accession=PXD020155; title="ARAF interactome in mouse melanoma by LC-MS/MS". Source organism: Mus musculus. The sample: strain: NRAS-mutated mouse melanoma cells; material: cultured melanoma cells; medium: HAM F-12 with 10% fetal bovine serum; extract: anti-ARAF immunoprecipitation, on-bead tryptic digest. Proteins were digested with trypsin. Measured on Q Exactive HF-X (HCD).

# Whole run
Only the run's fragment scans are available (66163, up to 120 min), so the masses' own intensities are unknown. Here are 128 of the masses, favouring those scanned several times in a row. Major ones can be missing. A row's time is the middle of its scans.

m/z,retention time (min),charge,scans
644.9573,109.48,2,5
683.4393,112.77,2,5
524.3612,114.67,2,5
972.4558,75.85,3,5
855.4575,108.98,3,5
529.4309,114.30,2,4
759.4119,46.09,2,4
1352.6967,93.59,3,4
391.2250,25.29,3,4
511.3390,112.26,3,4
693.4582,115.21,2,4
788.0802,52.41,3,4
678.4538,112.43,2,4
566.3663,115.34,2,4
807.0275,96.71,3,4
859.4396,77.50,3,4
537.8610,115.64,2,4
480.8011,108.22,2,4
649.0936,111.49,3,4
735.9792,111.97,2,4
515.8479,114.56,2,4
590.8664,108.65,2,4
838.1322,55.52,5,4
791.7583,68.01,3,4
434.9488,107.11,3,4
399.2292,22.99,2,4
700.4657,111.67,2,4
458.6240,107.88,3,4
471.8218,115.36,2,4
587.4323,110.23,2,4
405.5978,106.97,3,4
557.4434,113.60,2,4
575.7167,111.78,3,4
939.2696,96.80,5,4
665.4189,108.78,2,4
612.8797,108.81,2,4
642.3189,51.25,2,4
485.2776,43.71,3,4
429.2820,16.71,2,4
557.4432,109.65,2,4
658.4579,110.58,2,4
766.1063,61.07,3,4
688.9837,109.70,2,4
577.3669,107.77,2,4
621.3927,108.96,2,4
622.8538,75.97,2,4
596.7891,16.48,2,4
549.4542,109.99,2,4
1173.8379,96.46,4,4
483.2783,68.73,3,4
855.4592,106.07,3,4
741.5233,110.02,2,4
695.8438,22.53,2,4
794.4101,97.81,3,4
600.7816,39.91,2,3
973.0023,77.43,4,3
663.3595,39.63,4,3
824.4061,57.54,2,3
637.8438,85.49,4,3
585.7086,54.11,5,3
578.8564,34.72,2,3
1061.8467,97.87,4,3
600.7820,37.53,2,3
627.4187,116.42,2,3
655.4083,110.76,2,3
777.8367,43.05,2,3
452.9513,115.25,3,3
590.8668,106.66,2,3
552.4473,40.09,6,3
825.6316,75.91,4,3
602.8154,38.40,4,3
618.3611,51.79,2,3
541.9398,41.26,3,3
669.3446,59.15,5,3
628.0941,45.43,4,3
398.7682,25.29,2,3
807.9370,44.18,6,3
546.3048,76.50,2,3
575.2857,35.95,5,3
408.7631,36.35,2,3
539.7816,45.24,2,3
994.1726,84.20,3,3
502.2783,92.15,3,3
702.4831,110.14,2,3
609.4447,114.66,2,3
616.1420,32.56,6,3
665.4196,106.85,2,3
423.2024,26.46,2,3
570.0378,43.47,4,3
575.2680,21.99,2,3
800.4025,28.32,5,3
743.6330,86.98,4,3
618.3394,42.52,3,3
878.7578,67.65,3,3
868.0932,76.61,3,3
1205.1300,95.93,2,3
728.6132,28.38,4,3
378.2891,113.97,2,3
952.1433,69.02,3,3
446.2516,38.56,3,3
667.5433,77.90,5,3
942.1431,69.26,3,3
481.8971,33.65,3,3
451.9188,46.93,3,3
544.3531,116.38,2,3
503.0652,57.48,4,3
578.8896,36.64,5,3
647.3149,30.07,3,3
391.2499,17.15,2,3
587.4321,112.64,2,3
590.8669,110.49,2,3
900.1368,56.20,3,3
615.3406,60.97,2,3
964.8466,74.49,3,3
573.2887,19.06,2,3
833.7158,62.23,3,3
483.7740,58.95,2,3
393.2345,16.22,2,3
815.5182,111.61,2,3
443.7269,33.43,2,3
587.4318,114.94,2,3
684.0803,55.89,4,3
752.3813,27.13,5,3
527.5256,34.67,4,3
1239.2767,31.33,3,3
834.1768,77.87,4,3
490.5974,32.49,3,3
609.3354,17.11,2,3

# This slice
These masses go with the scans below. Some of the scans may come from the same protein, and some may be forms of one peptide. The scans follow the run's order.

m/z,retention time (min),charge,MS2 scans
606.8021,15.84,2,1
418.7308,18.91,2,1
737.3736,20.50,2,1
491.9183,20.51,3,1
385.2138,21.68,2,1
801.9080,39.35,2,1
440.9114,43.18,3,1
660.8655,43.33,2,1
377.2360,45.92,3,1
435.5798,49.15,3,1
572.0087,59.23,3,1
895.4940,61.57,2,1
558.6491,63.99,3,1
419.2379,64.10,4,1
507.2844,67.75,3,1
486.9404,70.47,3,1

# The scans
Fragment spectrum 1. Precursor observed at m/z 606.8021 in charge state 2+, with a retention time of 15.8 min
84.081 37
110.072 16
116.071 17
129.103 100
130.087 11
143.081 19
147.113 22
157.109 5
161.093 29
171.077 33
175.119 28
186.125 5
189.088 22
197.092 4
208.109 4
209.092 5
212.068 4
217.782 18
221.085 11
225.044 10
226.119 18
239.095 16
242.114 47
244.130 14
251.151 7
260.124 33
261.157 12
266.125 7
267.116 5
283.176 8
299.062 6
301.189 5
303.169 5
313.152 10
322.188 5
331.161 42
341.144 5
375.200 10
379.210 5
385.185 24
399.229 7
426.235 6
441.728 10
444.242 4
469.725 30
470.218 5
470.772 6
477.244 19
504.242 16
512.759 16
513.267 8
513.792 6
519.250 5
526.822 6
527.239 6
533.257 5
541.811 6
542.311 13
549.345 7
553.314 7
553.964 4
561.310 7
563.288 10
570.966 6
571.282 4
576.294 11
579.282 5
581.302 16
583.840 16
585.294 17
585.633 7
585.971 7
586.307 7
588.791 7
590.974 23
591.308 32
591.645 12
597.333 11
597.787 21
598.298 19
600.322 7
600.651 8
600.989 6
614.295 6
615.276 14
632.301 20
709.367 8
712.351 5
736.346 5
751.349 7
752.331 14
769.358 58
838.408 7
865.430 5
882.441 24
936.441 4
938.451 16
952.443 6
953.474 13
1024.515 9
ID: STAALHQENNK (secure, 99%)
From: Filamin A-interacting protein 1-like (Filip1l, Q6P6L0)
Peak identities:
* 84.081 = K-NH3 immonium
* 110.072 = H immonium
* 129.103 = y1-H2O
* 130.087 = y1-NH3
* 143.081 = internal AA
* 147.113 = y1
* 161.093 = a2
* 171.077 = b2-H2O
* 189.088 = b2
* 242.114 = b3-H2O
* 244.130 = y2-NH3
* 251.151 = internal LH
* 260.124 = b3
* 261.157 = y2
* 266.125 = internal HQ
* 303.169 = a4
* 313.152 = b4-H2O
* 322.188 = internal ALH
* 331.161 = b4
* 375.200 = y3
* 379.210 = internal LHQ
* 385.185 = y6^2
* 426.235 = b5-H2O
* 441.728 = y7^2
* 444.242 = b5
* 477.244 = y8^2
* 504.242 = y4
* 512.759 = y9^2
* 553.314 = a6
* 563.288 = y10^2
* 581.302 = b6
* 597.787 = precursor-H2O^2
* 598.298 = precursor-NH3^2
* 614.295 = y5-H2O
* 615.276 = y5-NH3
* 632.301 = y5
* 709.367 = b7
* 751.349 = y6-H2O
* 752.331 = y6-NH3
* 769.358 = y6
* 838.408 = b8
* 865.430 = y7-NH3
* 882.441 = y7
* 936.441 = y8-NH3
* 952.443 = b9
* 953.474 = y8
* 1024.515 = y9

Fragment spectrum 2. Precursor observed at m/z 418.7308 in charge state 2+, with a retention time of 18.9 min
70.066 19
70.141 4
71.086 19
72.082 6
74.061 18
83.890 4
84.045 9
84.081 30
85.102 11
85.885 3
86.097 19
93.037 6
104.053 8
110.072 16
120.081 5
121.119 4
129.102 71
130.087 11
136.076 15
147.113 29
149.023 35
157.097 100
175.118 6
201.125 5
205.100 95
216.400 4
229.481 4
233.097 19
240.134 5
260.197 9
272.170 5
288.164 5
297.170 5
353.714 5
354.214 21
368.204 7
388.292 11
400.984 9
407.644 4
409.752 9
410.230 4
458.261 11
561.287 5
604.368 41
ID: TMSEKLK (favoured, 80%) or anything else (outside chance, 20%)
From: Filamin A-interacting protein 1-like (Filip1l, Q6P6L0), if the peptide is right
Peak identities:
* 74.061 = a1
* 84.045 = E-H2O immonium
* 84.081 = K-NH3 immonium
* 86.097 = L/I immonium
* 104.053 = M immonium
* 129.102 = y1-H2O
* 130.087 = y1-NH3
* 147.113 = y1
* 205.100 = a2
* 233.097 = b2
* 260.197 = y2
* 368.204 = y6^2
* 388.292 = y3
* 458.261 = internal SEKL
* 604.368 = y5

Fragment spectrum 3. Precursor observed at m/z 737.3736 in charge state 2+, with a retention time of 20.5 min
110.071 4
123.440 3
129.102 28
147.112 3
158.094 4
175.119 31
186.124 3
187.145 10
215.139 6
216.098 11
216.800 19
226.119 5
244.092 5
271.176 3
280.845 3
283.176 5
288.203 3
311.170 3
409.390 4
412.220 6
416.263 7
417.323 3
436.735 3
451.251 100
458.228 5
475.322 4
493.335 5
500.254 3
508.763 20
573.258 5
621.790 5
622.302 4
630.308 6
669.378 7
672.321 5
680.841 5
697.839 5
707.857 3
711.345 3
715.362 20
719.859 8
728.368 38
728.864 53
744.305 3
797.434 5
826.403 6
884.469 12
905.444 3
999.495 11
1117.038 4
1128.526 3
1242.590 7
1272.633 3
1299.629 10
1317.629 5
ID: LTNEDSQNRQLR (secure, 99%)
From: Filamin A-interacting protein 1-like (Filip1l, Q6P6L0)
Peak identities:
* 158.094 = y1-NH3
* 175.119 = y1
* 187.145 = a2
* 215.139 = b2
* 216.098 = internal TN
* 244.092 = internal NE
* 271.176 = y2-NH3
* 288.203 = y2
* 311.170 = b3-H2O
* 416.263 = y3
* 451.251 = y7^2
* 458.228 = b4
* 500.254 = y8-NH3^2
* 508.763 = y8^2
* 573.258 = b5
* 621.790 = y10-NH3^2
* 630.308 = y10^2
* 669.378 = y5-NH3
* 672.321 = y11-NH3^2
* 728.368 = precursor-H2O^2
* 728.864 = precursor-NH3^2
* 797.434 = y6-NH3
* 884.469 = y7-NH3
* 999.495 = y8-NH3
* 1242.590 = y10-NH3
* 1299.629 = b11

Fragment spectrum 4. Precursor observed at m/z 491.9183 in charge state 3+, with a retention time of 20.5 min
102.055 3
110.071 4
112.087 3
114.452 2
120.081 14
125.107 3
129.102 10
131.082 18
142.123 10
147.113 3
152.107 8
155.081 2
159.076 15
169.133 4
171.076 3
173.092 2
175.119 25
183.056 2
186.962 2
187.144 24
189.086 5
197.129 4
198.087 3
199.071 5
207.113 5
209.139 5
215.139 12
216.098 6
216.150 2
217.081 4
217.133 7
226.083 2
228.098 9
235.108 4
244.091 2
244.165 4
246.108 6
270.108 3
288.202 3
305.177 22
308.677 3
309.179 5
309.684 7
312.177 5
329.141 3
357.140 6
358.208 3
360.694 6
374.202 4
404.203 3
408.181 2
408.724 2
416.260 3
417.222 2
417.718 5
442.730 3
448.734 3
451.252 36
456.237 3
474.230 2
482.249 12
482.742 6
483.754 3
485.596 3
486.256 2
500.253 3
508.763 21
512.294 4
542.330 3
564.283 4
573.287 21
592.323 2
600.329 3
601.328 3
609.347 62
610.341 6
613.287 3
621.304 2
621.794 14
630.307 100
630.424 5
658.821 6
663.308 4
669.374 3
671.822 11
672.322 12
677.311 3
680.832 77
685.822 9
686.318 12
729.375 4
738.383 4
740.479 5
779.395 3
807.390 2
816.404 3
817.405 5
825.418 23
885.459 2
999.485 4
Same neutral mass as scan 3, at another charge and at about the same time. Shared peaks include that scan's b2, y1, y2, y3, y7^2, y8^2 and y10^2.
ID: LTNEDSQNRQLR (secure, 99%)
From: Filamin A-interacting protein 1-like (Filip1l, Q6P6L0)
Peak identities:
* 102.055 = E immonium
* 112.087 = R-NH3 immonium
* 175.119 = y1
* 187.144 = a2
* 197.129 = b2-H2O
* 198.087 = internal TN-H2O
* 215.139 = b2
* 216.098 = internal TN
* 226.083 = internal NE-H2O
* 244.091 = internal NE
* 288.202 = y2
* 416.260 = y3
* 451.252 = y7^2
* 500.253 = y8-NH3^2
* 508.763 = y8^2
* 564.283 = y9-H2O^2
* 573.287 = y9^2
* 621.304 = y10-H2O^2
* 621.794 = y10-NH3^2
* 630.307 = y10^2
* 669.374 = y5-NH3
* 671.822 = y11-H2O^2
* 672.322 = y11-NH3^2
* 680.832 = y11^2
Probably co-isolated: SASEPSLHR/2 at m/z 492.25, with b2 159.076, b3 246.108, y2 312.177, y4 512.294, y5 609.347, y7 825.418

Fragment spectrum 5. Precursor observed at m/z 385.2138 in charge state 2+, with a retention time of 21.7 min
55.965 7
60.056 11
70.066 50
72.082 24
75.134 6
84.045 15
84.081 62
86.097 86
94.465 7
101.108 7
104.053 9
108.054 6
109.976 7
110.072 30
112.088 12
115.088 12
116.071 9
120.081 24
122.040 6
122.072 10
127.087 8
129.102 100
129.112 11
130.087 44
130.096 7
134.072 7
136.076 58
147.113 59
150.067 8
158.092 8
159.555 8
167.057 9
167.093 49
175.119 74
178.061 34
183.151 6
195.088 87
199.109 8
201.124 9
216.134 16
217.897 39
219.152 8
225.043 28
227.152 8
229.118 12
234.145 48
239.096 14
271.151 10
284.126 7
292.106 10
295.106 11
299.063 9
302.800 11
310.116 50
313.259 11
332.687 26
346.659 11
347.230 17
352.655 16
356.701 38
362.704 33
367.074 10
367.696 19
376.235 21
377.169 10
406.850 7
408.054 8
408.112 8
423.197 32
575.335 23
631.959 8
ID: GHDLLSK (secure, 99%)
From: Filamin A-interacting protein 1-like (Filip1l, Q6P6L0)
Peak identities:
* 84.081 = K-NH3 immonium
* 86.097 = L/I immonium
* 101.108 = K immonium
* 110.072 = H immonium
* 129.102 = y1-H2O
* 130.087 = y1-NH3
* 147.113 = y1
* 167.093 = a2
* 195.088 = b2
* 216.134 = y2-H2O
* 234.145 = y2
* 292.106 = b3-H2O
* 310.116 = b3
* 347.230 = y3
* 356.701 = y6^2
* 423.197 = b4
* 575.335 = y5

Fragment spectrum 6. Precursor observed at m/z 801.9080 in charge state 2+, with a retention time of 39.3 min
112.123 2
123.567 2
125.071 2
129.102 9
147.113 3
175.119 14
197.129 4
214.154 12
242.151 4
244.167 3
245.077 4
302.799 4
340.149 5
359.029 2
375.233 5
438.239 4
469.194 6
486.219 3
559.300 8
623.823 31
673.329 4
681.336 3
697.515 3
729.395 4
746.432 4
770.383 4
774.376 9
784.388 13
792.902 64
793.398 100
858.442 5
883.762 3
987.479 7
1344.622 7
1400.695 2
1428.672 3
ID: QIDELEETNRSLR (secure, 99%)
From: Filamin A-interacting protein 1-like (Filip1l, Q6P6L0)
Peak identities:
* 175.119 = y1
* 214.154 = a2
* 242.151 = b2
* 245.077 = internal DE
* 340.149 = b3-NH3
* 375.233 = y3
* 438.239 = y7^2
* 469.194 = b4-NH3
* 486.219 = b4
* 559.300 = y9^2
* 623.823 = y10^2
* 681.336 = y11^2
* 729.395 = y6-NH3
* 746.432 = y6
* 792.902 = precursor-H2O^2
* 793.398 = precursor-NH3^2
* 858.442 = y7-NH3
* 987.479 = y8-NH3
* 1344.622 = y11-NH3

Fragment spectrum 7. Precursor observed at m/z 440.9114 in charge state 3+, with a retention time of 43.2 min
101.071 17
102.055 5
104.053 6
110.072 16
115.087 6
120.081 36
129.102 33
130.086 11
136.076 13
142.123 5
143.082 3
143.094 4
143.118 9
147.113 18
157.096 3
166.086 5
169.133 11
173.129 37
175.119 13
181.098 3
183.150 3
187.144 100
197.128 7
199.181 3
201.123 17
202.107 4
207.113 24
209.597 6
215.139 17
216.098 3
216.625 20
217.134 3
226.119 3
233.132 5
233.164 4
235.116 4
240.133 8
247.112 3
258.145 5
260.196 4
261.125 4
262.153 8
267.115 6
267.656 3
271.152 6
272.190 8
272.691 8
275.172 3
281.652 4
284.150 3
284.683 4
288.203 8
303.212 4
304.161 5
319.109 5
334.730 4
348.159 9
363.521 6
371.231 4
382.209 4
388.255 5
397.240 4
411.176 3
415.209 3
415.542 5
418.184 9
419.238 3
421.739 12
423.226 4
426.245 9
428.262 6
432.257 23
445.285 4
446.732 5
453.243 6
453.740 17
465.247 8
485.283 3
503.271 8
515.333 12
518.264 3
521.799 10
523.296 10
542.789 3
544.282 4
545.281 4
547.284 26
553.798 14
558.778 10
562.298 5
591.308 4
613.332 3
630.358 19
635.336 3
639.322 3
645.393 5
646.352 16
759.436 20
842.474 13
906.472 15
ID: TLTVM[Oxidation]LVDERK (secure, 99%)
From: Filamin A-interacting protein 1-like (Filip1l, Q6P6L0)
Peak identities:
* 102.055 = E immonium
* 104.053 = M immonium
* 129.102 = y1-H2O
* 130.086 = y1-NH3
* 147.113 = y1
* 187.144 = a2
* 197.128 = b2-H2O
* 215.139 = b2
* 303.212 = y2
* 348.159 = internal TVM[Oxidation]
* 397.240 = b4-H2O
* 421.739 = y7-CH4SO^2
* 432.257 = y3
* 453.740 = y7^2
* 503.271 = y8^2
* 521.799 = y9-CH4SO^2
* 544.282 = b5-H2O
* 545.281 = y9-NH3^2
* 547.284 = y4
* 553.798 = y9^2
* 646.352 = y5
* 759.436 = y6
* 842.474 = y7-CH4SO
* 906.472 = y7

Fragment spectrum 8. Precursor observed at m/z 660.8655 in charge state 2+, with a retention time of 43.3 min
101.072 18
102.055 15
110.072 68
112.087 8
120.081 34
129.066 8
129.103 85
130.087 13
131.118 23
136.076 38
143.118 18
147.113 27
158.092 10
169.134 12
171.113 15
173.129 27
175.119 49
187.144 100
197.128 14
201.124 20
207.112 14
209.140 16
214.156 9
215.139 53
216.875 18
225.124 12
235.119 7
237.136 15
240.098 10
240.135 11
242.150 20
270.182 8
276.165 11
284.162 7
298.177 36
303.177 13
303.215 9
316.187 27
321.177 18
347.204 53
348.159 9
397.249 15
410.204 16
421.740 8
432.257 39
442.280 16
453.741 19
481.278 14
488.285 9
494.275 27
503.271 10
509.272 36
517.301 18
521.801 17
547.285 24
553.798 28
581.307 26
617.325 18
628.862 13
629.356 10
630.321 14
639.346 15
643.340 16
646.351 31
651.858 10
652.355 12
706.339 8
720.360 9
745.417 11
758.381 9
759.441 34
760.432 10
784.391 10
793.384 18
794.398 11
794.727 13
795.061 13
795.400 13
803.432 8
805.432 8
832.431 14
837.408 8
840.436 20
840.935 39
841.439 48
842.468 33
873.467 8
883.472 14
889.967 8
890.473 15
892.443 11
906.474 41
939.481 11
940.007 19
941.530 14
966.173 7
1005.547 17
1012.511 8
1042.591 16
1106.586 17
Same neutral mass as scan 7, at another charge and at about the same time. Shared peaks include that scan's y3, y4, y5, y6, y7, y7^2, y8^2 and y9^2.
ID: TLTVM[Oxidation]LVDERK (secure, 99%)
From: Filamin A-interacting protein 1-like (Filip1l, Q6P6L0)
Peak identities:
* 102.055 = E immonium
* 112.087 = R-NH3 immonium
* 129.103 = y1-H2O
* 130.087 = y1-NH3
* 147.113 = y1
* 187.144 = a2
* 197.128 = b2-H2O
* 215.139 = b2
* 298.177 = b3-H2O
* 303.215 = y2
* 316.187 = b3
* 348.159 = internal TVM[Oxidation]
* 397.249 = b4-H2O
* 421.740 = y7-CH4SO^2
* 432.257 = y3
* 453.741 = y7^2
* 503.271 = y8^2
* 521.801 = y9-CH4SO^2
* 547.285 = y4
* 553.798 = y9^2
* 628.862 = precursor-CH4SO^2
* 646.351 = y5
* 651.858 = precursor-H2O^2
* 652.355 = precursor-NH3^2
* 759.441 = y6
* 906.474 = y7
* 1005.547 = y8
* 1042.591 = y9-CH4SO
* 1106.586 = y9

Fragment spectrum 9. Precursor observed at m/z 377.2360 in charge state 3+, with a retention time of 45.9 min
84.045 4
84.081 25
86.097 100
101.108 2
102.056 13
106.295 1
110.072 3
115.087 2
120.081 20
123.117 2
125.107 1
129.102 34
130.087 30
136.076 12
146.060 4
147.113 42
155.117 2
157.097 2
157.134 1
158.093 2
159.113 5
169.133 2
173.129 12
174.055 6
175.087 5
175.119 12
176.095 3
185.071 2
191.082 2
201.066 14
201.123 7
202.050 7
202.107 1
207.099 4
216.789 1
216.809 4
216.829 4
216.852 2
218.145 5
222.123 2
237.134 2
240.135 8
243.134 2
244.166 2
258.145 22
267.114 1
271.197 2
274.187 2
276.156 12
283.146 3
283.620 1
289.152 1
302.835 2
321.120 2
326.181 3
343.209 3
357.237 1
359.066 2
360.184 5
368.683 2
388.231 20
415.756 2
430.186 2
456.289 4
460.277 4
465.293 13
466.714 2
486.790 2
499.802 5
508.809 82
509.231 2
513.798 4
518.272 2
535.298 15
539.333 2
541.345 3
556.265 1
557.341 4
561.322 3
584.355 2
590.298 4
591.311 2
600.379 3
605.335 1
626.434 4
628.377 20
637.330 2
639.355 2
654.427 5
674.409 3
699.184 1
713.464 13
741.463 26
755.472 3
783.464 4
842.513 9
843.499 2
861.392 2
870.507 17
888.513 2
ID: LSVRITALEK (secure, 99%)
From: Filamin A-interacting protein 1-like (Filip1l, Q6P6L0)
Peak identities:
* 84.045 = E-H2O immonium
* 84.081 = K-NH3 immonium
* 86.097 = L/I immonium
* 101.108 = K immonium
* 102.056 = E immonium
* 129.102 = y1-H2O
* 130.087 = y1-NH3
* 147.113 = y1
* 173.129 = a2
* 201.123 = b2
* 243.134 = internal LE
* 258.145 = y2-H2O
* 276.156 = y2
* 343.209 = internal SVR
* 415.756 = y7^2
* 456.289 = b4
* 460.277 = y4
* 465.293 = y8^2
* 499.802 = y9-H2O^2
* 508.809 = y9^2
* 561.322 = y5
* 674.409 = y6
* 713.464 = a7
* 741.463 = b7

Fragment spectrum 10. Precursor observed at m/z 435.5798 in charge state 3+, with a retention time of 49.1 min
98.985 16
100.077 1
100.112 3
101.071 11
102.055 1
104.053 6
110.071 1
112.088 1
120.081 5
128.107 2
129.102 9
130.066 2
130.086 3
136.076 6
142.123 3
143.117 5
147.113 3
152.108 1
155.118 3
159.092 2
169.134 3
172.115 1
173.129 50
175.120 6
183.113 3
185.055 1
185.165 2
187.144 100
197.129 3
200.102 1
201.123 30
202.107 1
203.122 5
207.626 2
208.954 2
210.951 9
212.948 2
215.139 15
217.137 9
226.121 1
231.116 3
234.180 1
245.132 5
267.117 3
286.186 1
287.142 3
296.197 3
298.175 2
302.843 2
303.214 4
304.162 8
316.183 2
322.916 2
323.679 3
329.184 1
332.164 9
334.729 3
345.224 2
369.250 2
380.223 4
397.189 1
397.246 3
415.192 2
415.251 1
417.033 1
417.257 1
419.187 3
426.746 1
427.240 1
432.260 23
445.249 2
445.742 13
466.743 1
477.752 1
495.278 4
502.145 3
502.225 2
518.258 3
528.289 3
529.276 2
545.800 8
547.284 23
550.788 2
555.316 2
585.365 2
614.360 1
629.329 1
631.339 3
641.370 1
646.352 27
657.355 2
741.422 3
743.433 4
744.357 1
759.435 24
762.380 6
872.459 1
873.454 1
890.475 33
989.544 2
Compared with scan 7, the neutral mass is about 15.99 Da lighter. Shared peaks include that scan's b2, y1, y2, y3, y4, y5 and y6. Moved by the same mass, divided by the ion's charge: that scan's y7 to 890.475, y7^2 to 445.742, y8^2 to 495.278, y9^2 to 545.800.
ID: TLTVMLVDERK (secure, 99%)
From: Filamin A-interacting protein 1-like (Filip1l, Q6P6L0)
Peak identities:
* 102.055 = E immonium
* 104.053 = M immonium
* 112.088 = R-NH3 immonium
* 129.102 = y1-H2O
* 130.086 = y1-NH3
* 147.113 = y1
* 152.108 = y2^2
* 173.129 = internal TV-CO
* 183.113 = internal TV-H2O
* 187.144 = a2
* 197.129 = b2-H2O
* 201.123 = internal TV
* 203.122 = internal VM-CO
* 207.626 = y3-H2O^2
* 215.139 = b2
* 217.137 = internal ML-CO
* 231.116 = internal VM
* 245.132 = internal ML
* 286.186 = y2-NH3
* 298.175 = b3-H2O
* 303.214 = y2
* 316.183 = b3
* 323.679 = y5^2
* 332.164 = internal TVM
* 380.223 = y6^2
* 397.246 = b4-H2O
* 415.251 = b4
* 432.260 = y3
* 445.249 = internal LTVM
* 445.742 = y7^2
* 495.278 = y8^2
* 528.289 = b5-H2O
* 529.276 = y4-H2O
* 545.800 = y9^2
* 547.284 = y4
* 629.329 = y5-NH3
* 641.370 = b6-H2O
* 646.352 = y5
* 741.422 = y6-H2O
* 759.435 = y6
* 872.459 = y7-H2O
* 873.454 = y7-NH3
* 890.475 = y7
* 989.544 = y8

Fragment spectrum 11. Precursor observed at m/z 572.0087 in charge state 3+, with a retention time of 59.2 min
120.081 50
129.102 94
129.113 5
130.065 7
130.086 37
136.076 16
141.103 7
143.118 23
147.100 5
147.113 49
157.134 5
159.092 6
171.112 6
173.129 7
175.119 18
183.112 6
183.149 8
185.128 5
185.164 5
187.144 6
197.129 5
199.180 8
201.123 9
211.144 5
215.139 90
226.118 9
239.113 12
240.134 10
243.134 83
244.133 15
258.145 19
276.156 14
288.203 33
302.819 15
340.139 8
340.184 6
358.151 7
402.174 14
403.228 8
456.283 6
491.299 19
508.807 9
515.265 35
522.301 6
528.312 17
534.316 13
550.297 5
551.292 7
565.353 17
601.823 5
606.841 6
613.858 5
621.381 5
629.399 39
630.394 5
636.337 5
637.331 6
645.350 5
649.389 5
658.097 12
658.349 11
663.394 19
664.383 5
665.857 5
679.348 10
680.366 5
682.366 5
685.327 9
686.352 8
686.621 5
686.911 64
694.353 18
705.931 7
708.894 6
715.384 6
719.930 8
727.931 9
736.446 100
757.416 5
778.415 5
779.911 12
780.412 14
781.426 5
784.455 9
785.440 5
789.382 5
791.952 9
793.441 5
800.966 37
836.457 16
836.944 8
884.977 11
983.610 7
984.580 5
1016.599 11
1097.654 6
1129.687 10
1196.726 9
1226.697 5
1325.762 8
Relative to scan 9, this peptide measures about 584.32 Da heavier. The peaks in common include scan 9's y1, y2 and y9^2. Moved by the same mass: scan 9's b2 to 785.440 (b7 here), b7 to 1325.762 (b12 here).
ID: LEVDKLSVRITALEK (secure, 99%)
From: Filamin A-interacting protein 1-like (Filip1l, Q6P6L0)
Peak identities:
* 129.102 = y1-H2O
* 129.113 = R immonium
* 130.086 = y1-NH3
* 147.113 = y1
* 157.134 = internal AL-CO
* 173.129 = internal LS-CO
* 183.112 = internal LS-H2O
* 185.128 = internal AL
* 201.123 = internal LS
* 215.139 = a2
* 243.134 = b2
* 258.145 = y2-H2O
* 276.156 = y2
* 456.283 = y8-H2O^2
* 491.299 = y13^3
* 508.807 = y9^2
* 534.316 = y14^3
* 565.353 = y10^2
* 629.399 = y11^2
* 663.394 = b12^2
* 686.911 = y12^2
* 719.930 = b13^2
* 727.931 = y13-NH3^2
* 736.446 = y13^2
* 784.455 = b14^2
* 785.440 = b7
* 791.952 = y14-H2O^2
* 800.966 = y14^2
* 1016.599 = y9
* 1129.687 = y10
* 1325.762 = b12

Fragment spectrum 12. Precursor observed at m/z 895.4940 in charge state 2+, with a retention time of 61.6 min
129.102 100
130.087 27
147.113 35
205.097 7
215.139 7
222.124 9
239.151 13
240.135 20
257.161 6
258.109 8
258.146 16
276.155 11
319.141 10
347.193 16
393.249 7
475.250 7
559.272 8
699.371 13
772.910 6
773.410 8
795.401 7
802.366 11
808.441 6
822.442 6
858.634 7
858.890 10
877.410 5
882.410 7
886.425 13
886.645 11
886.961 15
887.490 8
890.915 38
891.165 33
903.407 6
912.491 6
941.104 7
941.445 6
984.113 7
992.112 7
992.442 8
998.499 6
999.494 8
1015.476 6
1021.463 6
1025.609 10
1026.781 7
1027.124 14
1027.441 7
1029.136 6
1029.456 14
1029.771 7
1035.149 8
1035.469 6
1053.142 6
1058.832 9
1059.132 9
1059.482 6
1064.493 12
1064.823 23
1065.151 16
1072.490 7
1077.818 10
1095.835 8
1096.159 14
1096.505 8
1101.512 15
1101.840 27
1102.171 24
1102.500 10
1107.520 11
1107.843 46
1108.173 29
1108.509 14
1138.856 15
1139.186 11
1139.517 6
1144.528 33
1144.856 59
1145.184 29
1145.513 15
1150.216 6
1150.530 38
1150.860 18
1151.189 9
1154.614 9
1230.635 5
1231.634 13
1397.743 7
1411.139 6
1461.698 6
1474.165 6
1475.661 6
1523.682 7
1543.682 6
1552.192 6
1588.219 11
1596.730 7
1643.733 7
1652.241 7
ID: NRLQSLEAIEKDFVK (probable, 90%)
From: Filamin A-interacting protein 1-like (Filip1l, Q6P6L0)
Peak identities:
* 129.102 = y1-H2O
* 130.087 = y1-NH3
* 147.113 = y1
* 393.249 = y3
* 699.371 = b12^2
* 772.910 = b13^2
* 773.410 = b13^2 M+1
* 822.442 = b14^2
* 912.491 = b8
* 1154.614 = b10
* 1397.743 = b12

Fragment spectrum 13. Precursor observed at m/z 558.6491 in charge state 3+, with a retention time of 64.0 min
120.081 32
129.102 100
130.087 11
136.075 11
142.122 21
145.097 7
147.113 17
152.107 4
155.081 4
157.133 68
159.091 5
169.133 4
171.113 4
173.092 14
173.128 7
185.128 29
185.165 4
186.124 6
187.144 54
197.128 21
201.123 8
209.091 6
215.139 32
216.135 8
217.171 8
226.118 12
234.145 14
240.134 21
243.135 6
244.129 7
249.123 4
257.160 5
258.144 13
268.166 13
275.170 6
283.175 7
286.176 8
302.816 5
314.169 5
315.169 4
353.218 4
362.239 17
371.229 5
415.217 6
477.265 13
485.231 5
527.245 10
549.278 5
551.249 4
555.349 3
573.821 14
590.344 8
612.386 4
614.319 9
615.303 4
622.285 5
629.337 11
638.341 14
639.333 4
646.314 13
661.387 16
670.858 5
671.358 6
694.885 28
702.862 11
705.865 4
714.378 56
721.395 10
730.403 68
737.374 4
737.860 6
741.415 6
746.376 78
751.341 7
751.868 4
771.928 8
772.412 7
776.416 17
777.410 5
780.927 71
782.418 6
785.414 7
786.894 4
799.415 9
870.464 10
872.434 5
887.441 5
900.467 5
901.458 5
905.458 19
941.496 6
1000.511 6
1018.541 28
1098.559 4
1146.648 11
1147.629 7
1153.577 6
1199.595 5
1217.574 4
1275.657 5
ID: ITALEKLEDALDKSK (secure, 99%)
From: Filamin A-interacting protein 1-like (Filip1l, Q6P6L0)
Peak identities:
* 129.102 = y1-H2O
* 130.087 = y1-NH3
* 145.097 = internal TA-CO
* 147.113 = y1
* 155.081 = internal TA-H2O
* 157.133 = internal AL-CO
* 173.092 = internal TA
* 185.128 = internal AL
* 187.144 = a2
* 197.128 = b2-H2O
* 215.139 = b2
* 216.135 = y2-H2O
* 234.145 = y2
* 240.134 = internal EK-H2O
* 243.135 = internal LE
* 244.129 = internal DK
* 258.144 = internal EK
* 268.166 = b3-H2O
* 286.176 = b3
* 314.169 = internal ALE
* 353.218 = internal LEK-H2O
* 362.239 = y3
* 371.229 = internal LEK
* 415.217 = internal TALE
* 477.265 = y4
* 573.821 = y10^2
* 590.344 = y5
* 629.337 = y11-H2O^2
* 638.341 = y11^2
* 661.387 = y6
* 694.885 = y12^2
* 721.395 = y13-H2O^2
* 730.403 = y13^2
* 771.928 = y14-H2O^2
* 772.412 = y14-NH3^2
* 776.416 = y7
* 780.927 = y14^2
* 887.441 = y8-H2O
* 905.458 = y8
* 1018.541 = y9

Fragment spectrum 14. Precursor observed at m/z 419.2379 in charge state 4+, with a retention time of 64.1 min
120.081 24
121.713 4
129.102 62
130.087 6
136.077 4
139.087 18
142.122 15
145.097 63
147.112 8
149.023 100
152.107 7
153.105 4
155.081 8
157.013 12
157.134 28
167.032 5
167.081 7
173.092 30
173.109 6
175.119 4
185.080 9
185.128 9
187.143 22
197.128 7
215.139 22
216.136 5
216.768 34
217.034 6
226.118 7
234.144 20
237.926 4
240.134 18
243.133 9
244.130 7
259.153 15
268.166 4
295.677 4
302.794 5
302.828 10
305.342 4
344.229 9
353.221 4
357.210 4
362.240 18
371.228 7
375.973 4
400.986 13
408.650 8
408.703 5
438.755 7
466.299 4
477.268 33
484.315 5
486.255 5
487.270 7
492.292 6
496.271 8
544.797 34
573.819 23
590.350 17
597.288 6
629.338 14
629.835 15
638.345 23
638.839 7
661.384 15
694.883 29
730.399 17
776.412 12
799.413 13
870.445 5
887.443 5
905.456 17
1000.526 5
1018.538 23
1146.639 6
The same neutral mass as scan 13, in a different charge state and at about the same time. The peaks in common include that scan's y6, y7, y8, y9, y10^2, y11^2, y12^2 and y13^2.
ID: ITALEKLEDALDKSK (secure, 99%)
From: Filamin A-interacting protein 1-like (Filip1l, Q6P6L0)
Peak identities:
* 129.102 = y1-H2O
* 130.087 = y1-NH3
* 147.112 = y1
* 173.109 = y3-NH3^2
* 187.143 = a2
* 197.128 = b2-H2O
* 215.139 = b2
* 216.136 = y2-H2O
* 234.144 = y2
* 268.166 = b3-H2O
* 295.677 = y5^2
* 344.229 = y3-H2O
* 357.210 = internal LDK
* 362.240 = y3
* 371.228 = internal LEK
* 477.268 = y4
* 486.255 = internal KLED
* 487.270 = y13^3
* 573.819 = y10^2
* 590.350 = y5
* 629.338 = y11-H2O^2
* 629.835 = y11-NH3^2
* 638.345 = y11^2
* 661.384 = y6
* 694.883 = y12^2
* 730.399 = y13^2
* 776.412 = y7
* 887.443 = y8-H2O
* 905.456 = y8
* 1000.526 = y9-H2O
* 1018.538 = y9
* 1146.639 = y10

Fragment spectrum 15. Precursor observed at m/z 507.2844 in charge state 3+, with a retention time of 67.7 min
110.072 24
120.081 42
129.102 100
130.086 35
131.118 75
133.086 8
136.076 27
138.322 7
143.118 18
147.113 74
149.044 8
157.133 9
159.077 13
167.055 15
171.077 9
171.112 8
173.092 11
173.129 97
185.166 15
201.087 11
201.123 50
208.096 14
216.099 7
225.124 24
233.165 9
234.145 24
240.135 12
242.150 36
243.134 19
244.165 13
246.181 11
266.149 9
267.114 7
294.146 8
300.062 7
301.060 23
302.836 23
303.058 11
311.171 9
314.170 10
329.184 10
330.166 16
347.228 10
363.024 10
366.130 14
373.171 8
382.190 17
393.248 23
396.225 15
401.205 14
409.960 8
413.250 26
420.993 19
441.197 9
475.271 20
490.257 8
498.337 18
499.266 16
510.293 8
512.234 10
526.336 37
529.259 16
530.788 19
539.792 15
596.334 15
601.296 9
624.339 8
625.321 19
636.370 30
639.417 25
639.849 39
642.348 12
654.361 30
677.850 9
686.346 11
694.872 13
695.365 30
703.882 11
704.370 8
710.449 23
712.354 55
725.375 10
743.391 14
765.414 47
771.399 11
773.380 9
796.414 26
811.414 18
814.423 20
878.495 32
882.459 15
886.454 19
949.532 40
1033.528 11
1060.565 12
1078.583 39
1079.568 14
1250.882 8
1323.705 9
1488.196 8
Relative to scan 12, the neutral mass is about 270.14 Da lighter. Recurring here: that scan's y1 and y3. Moved by the same mass: that scan's b8 to 642.348 (b6 here).
ID: LQSLEAIEKDFVK (secure, 99%)
From: Filamin A-interacting protein 1-like (Filip1l, Q6P6L0)
Peak identities:
* 120.081 = F immonium
* 129.102 = y1-H2O
* 130.086 = y1-NH3
* 147.113 = y1
* 225.124 = b2-NH3
* 242.150 = b2
* 246.181 = y2
* 311.171 = b3-H2O
* 314.170 = internal LEA
* 329.184 = b3
* 330.166 = internal SLE
* 373.171 = internal EKD
* 393.248 = y3
* 401.205 = internal SLEA
* 475.271 = y8^2
* 530.788 = y9-H2O^2
* 539.792 = y9^2
* 596.334 = y10^2
* 624.339 = b6-H2O
* 625.321 = b6-NH3
* 636.370 = y5
* 639.849 = y11^2
* 642.348 = b6
* 694.872 = y12-H2O^2
* 695.365 = y12-NH3^2
* 703.882 = y12^2
* 765.414 = y6
* 878.495 = y7
* 949.532 = y8
* 1060.565 = y9-H2O
* 1078.583 = y9

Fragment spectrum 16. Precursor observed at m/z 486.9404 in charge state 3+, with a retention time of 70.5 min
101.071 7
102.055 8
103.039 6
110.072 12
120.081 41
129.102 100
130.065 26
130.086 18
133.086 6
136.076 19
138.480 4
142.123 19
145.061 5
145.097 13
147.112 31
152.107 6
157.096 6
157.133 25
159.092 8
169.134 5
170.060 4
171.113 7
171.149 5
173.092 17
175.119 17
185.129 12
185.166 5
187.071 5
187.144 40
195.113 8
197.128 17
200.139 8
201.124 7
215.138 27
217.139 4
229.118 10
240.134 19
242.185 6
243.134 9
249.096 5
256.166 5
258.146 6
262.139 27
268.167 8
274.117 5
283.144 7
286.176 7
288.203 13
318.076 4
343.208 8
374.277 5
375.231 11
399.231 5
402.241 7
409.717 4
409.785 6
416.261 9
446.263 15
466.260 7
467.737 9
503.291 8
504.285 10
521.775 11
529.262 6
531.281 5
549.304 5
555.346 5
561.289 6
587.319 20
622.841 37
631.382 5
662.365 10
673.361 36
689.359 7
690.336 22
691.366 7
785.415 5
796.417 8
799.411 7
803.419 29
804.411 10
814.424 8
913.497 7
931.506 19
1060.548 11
Compared with scan 14, the neutral mass is about 215.12 Da lighter. The peaks in common include scan 14's b2 and y1. Moved by the same mass: scan 14's y4 to 262.139 (y2 here), y6 to 446.263 (y4 here), y7 to 561.289 (y5 here), y8 to 690.336 (y6 here), y9 to 803.419 (y7 here).
ID: ITALEKLEDALDK (secure, 99%)
From: Filamin A-interacting protein 1-like (Filip1l, Q6P6L0)
Peak identities:
* 102.055 = E immonium
* 129.102 = y1-H2O
* 130.086 = y1-NH3
* 147.112 = y1
* 187.144 = a2
* 197.128 = b2-H2O
* 215.138 = b2
* 262.139 = y2
* 268.167 = b3-H2O
* 286.176 = b3
* 446.263 = y4
* 466.260 = y8^2
* 521.775 = y9-H2O^2
* 561.289 = y5
* 587.319 = y10^2
* 622.841 = y11^2
* 673.361 = y12^2
* 690.336 = y6
* 785.415 = y7-H2O
* 803.419 = y7
* 913.497 = y8-H2O
* 931.506 = y8
* 1060.548 = y9

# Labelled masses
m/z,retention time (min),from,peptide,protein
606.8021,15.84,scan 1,STAALHQENNK,Filip1l
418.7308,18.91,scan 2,TMSEKLK (uncertain),"Filip1l, if the peptide is right"
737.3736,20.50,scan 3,LTNEDSQNRQLR,Filip1l
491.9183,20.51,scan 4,LTNEDSQNRQLR,Filip1l
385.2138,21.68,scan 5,GHDLLSK,Filip1l
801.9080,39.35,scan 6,QIDELEETNRSLR,Filip1l
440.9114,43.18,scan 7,TLTVM[Oxidation]LVDERK,Filip1l
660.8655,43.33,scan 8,TLTVM[Oxidation]LVDERK,Filip1l
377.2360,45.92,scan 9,LSVRITALEK,Filip1l
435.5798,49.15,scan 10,TLTVMLVDERK,Filip1l
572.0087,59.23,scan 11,LEVDKLSVRITALEK,Filip1l
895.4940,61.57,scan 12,NRLQSLEAIEKDFVK,Filip1l
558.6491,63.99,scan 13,ITALEKLEDALDKSK,Filip1l
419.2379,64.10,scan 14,ITALEKLEDALDKSK,Filip1l
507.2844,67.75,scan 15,LQSLEAIEKDFVK,Filip1l
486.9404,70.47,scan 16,ITALEKLEDALDK,Filip1l

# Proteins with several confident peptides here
- Scans 1, 3, 4, 5, 6, 7, 8, 9, 10, 11, 12, 13, 14, 15 and 16: 11 peptides of Filamin A-interacting protein 1-like (Filip1l, Q6P6L0). These scans cover residues 311-322, 331-343, 413-436, 493-503, 576-582, 588-602 and 612-622 of its 1131 residues. Scan 2 may belong here too.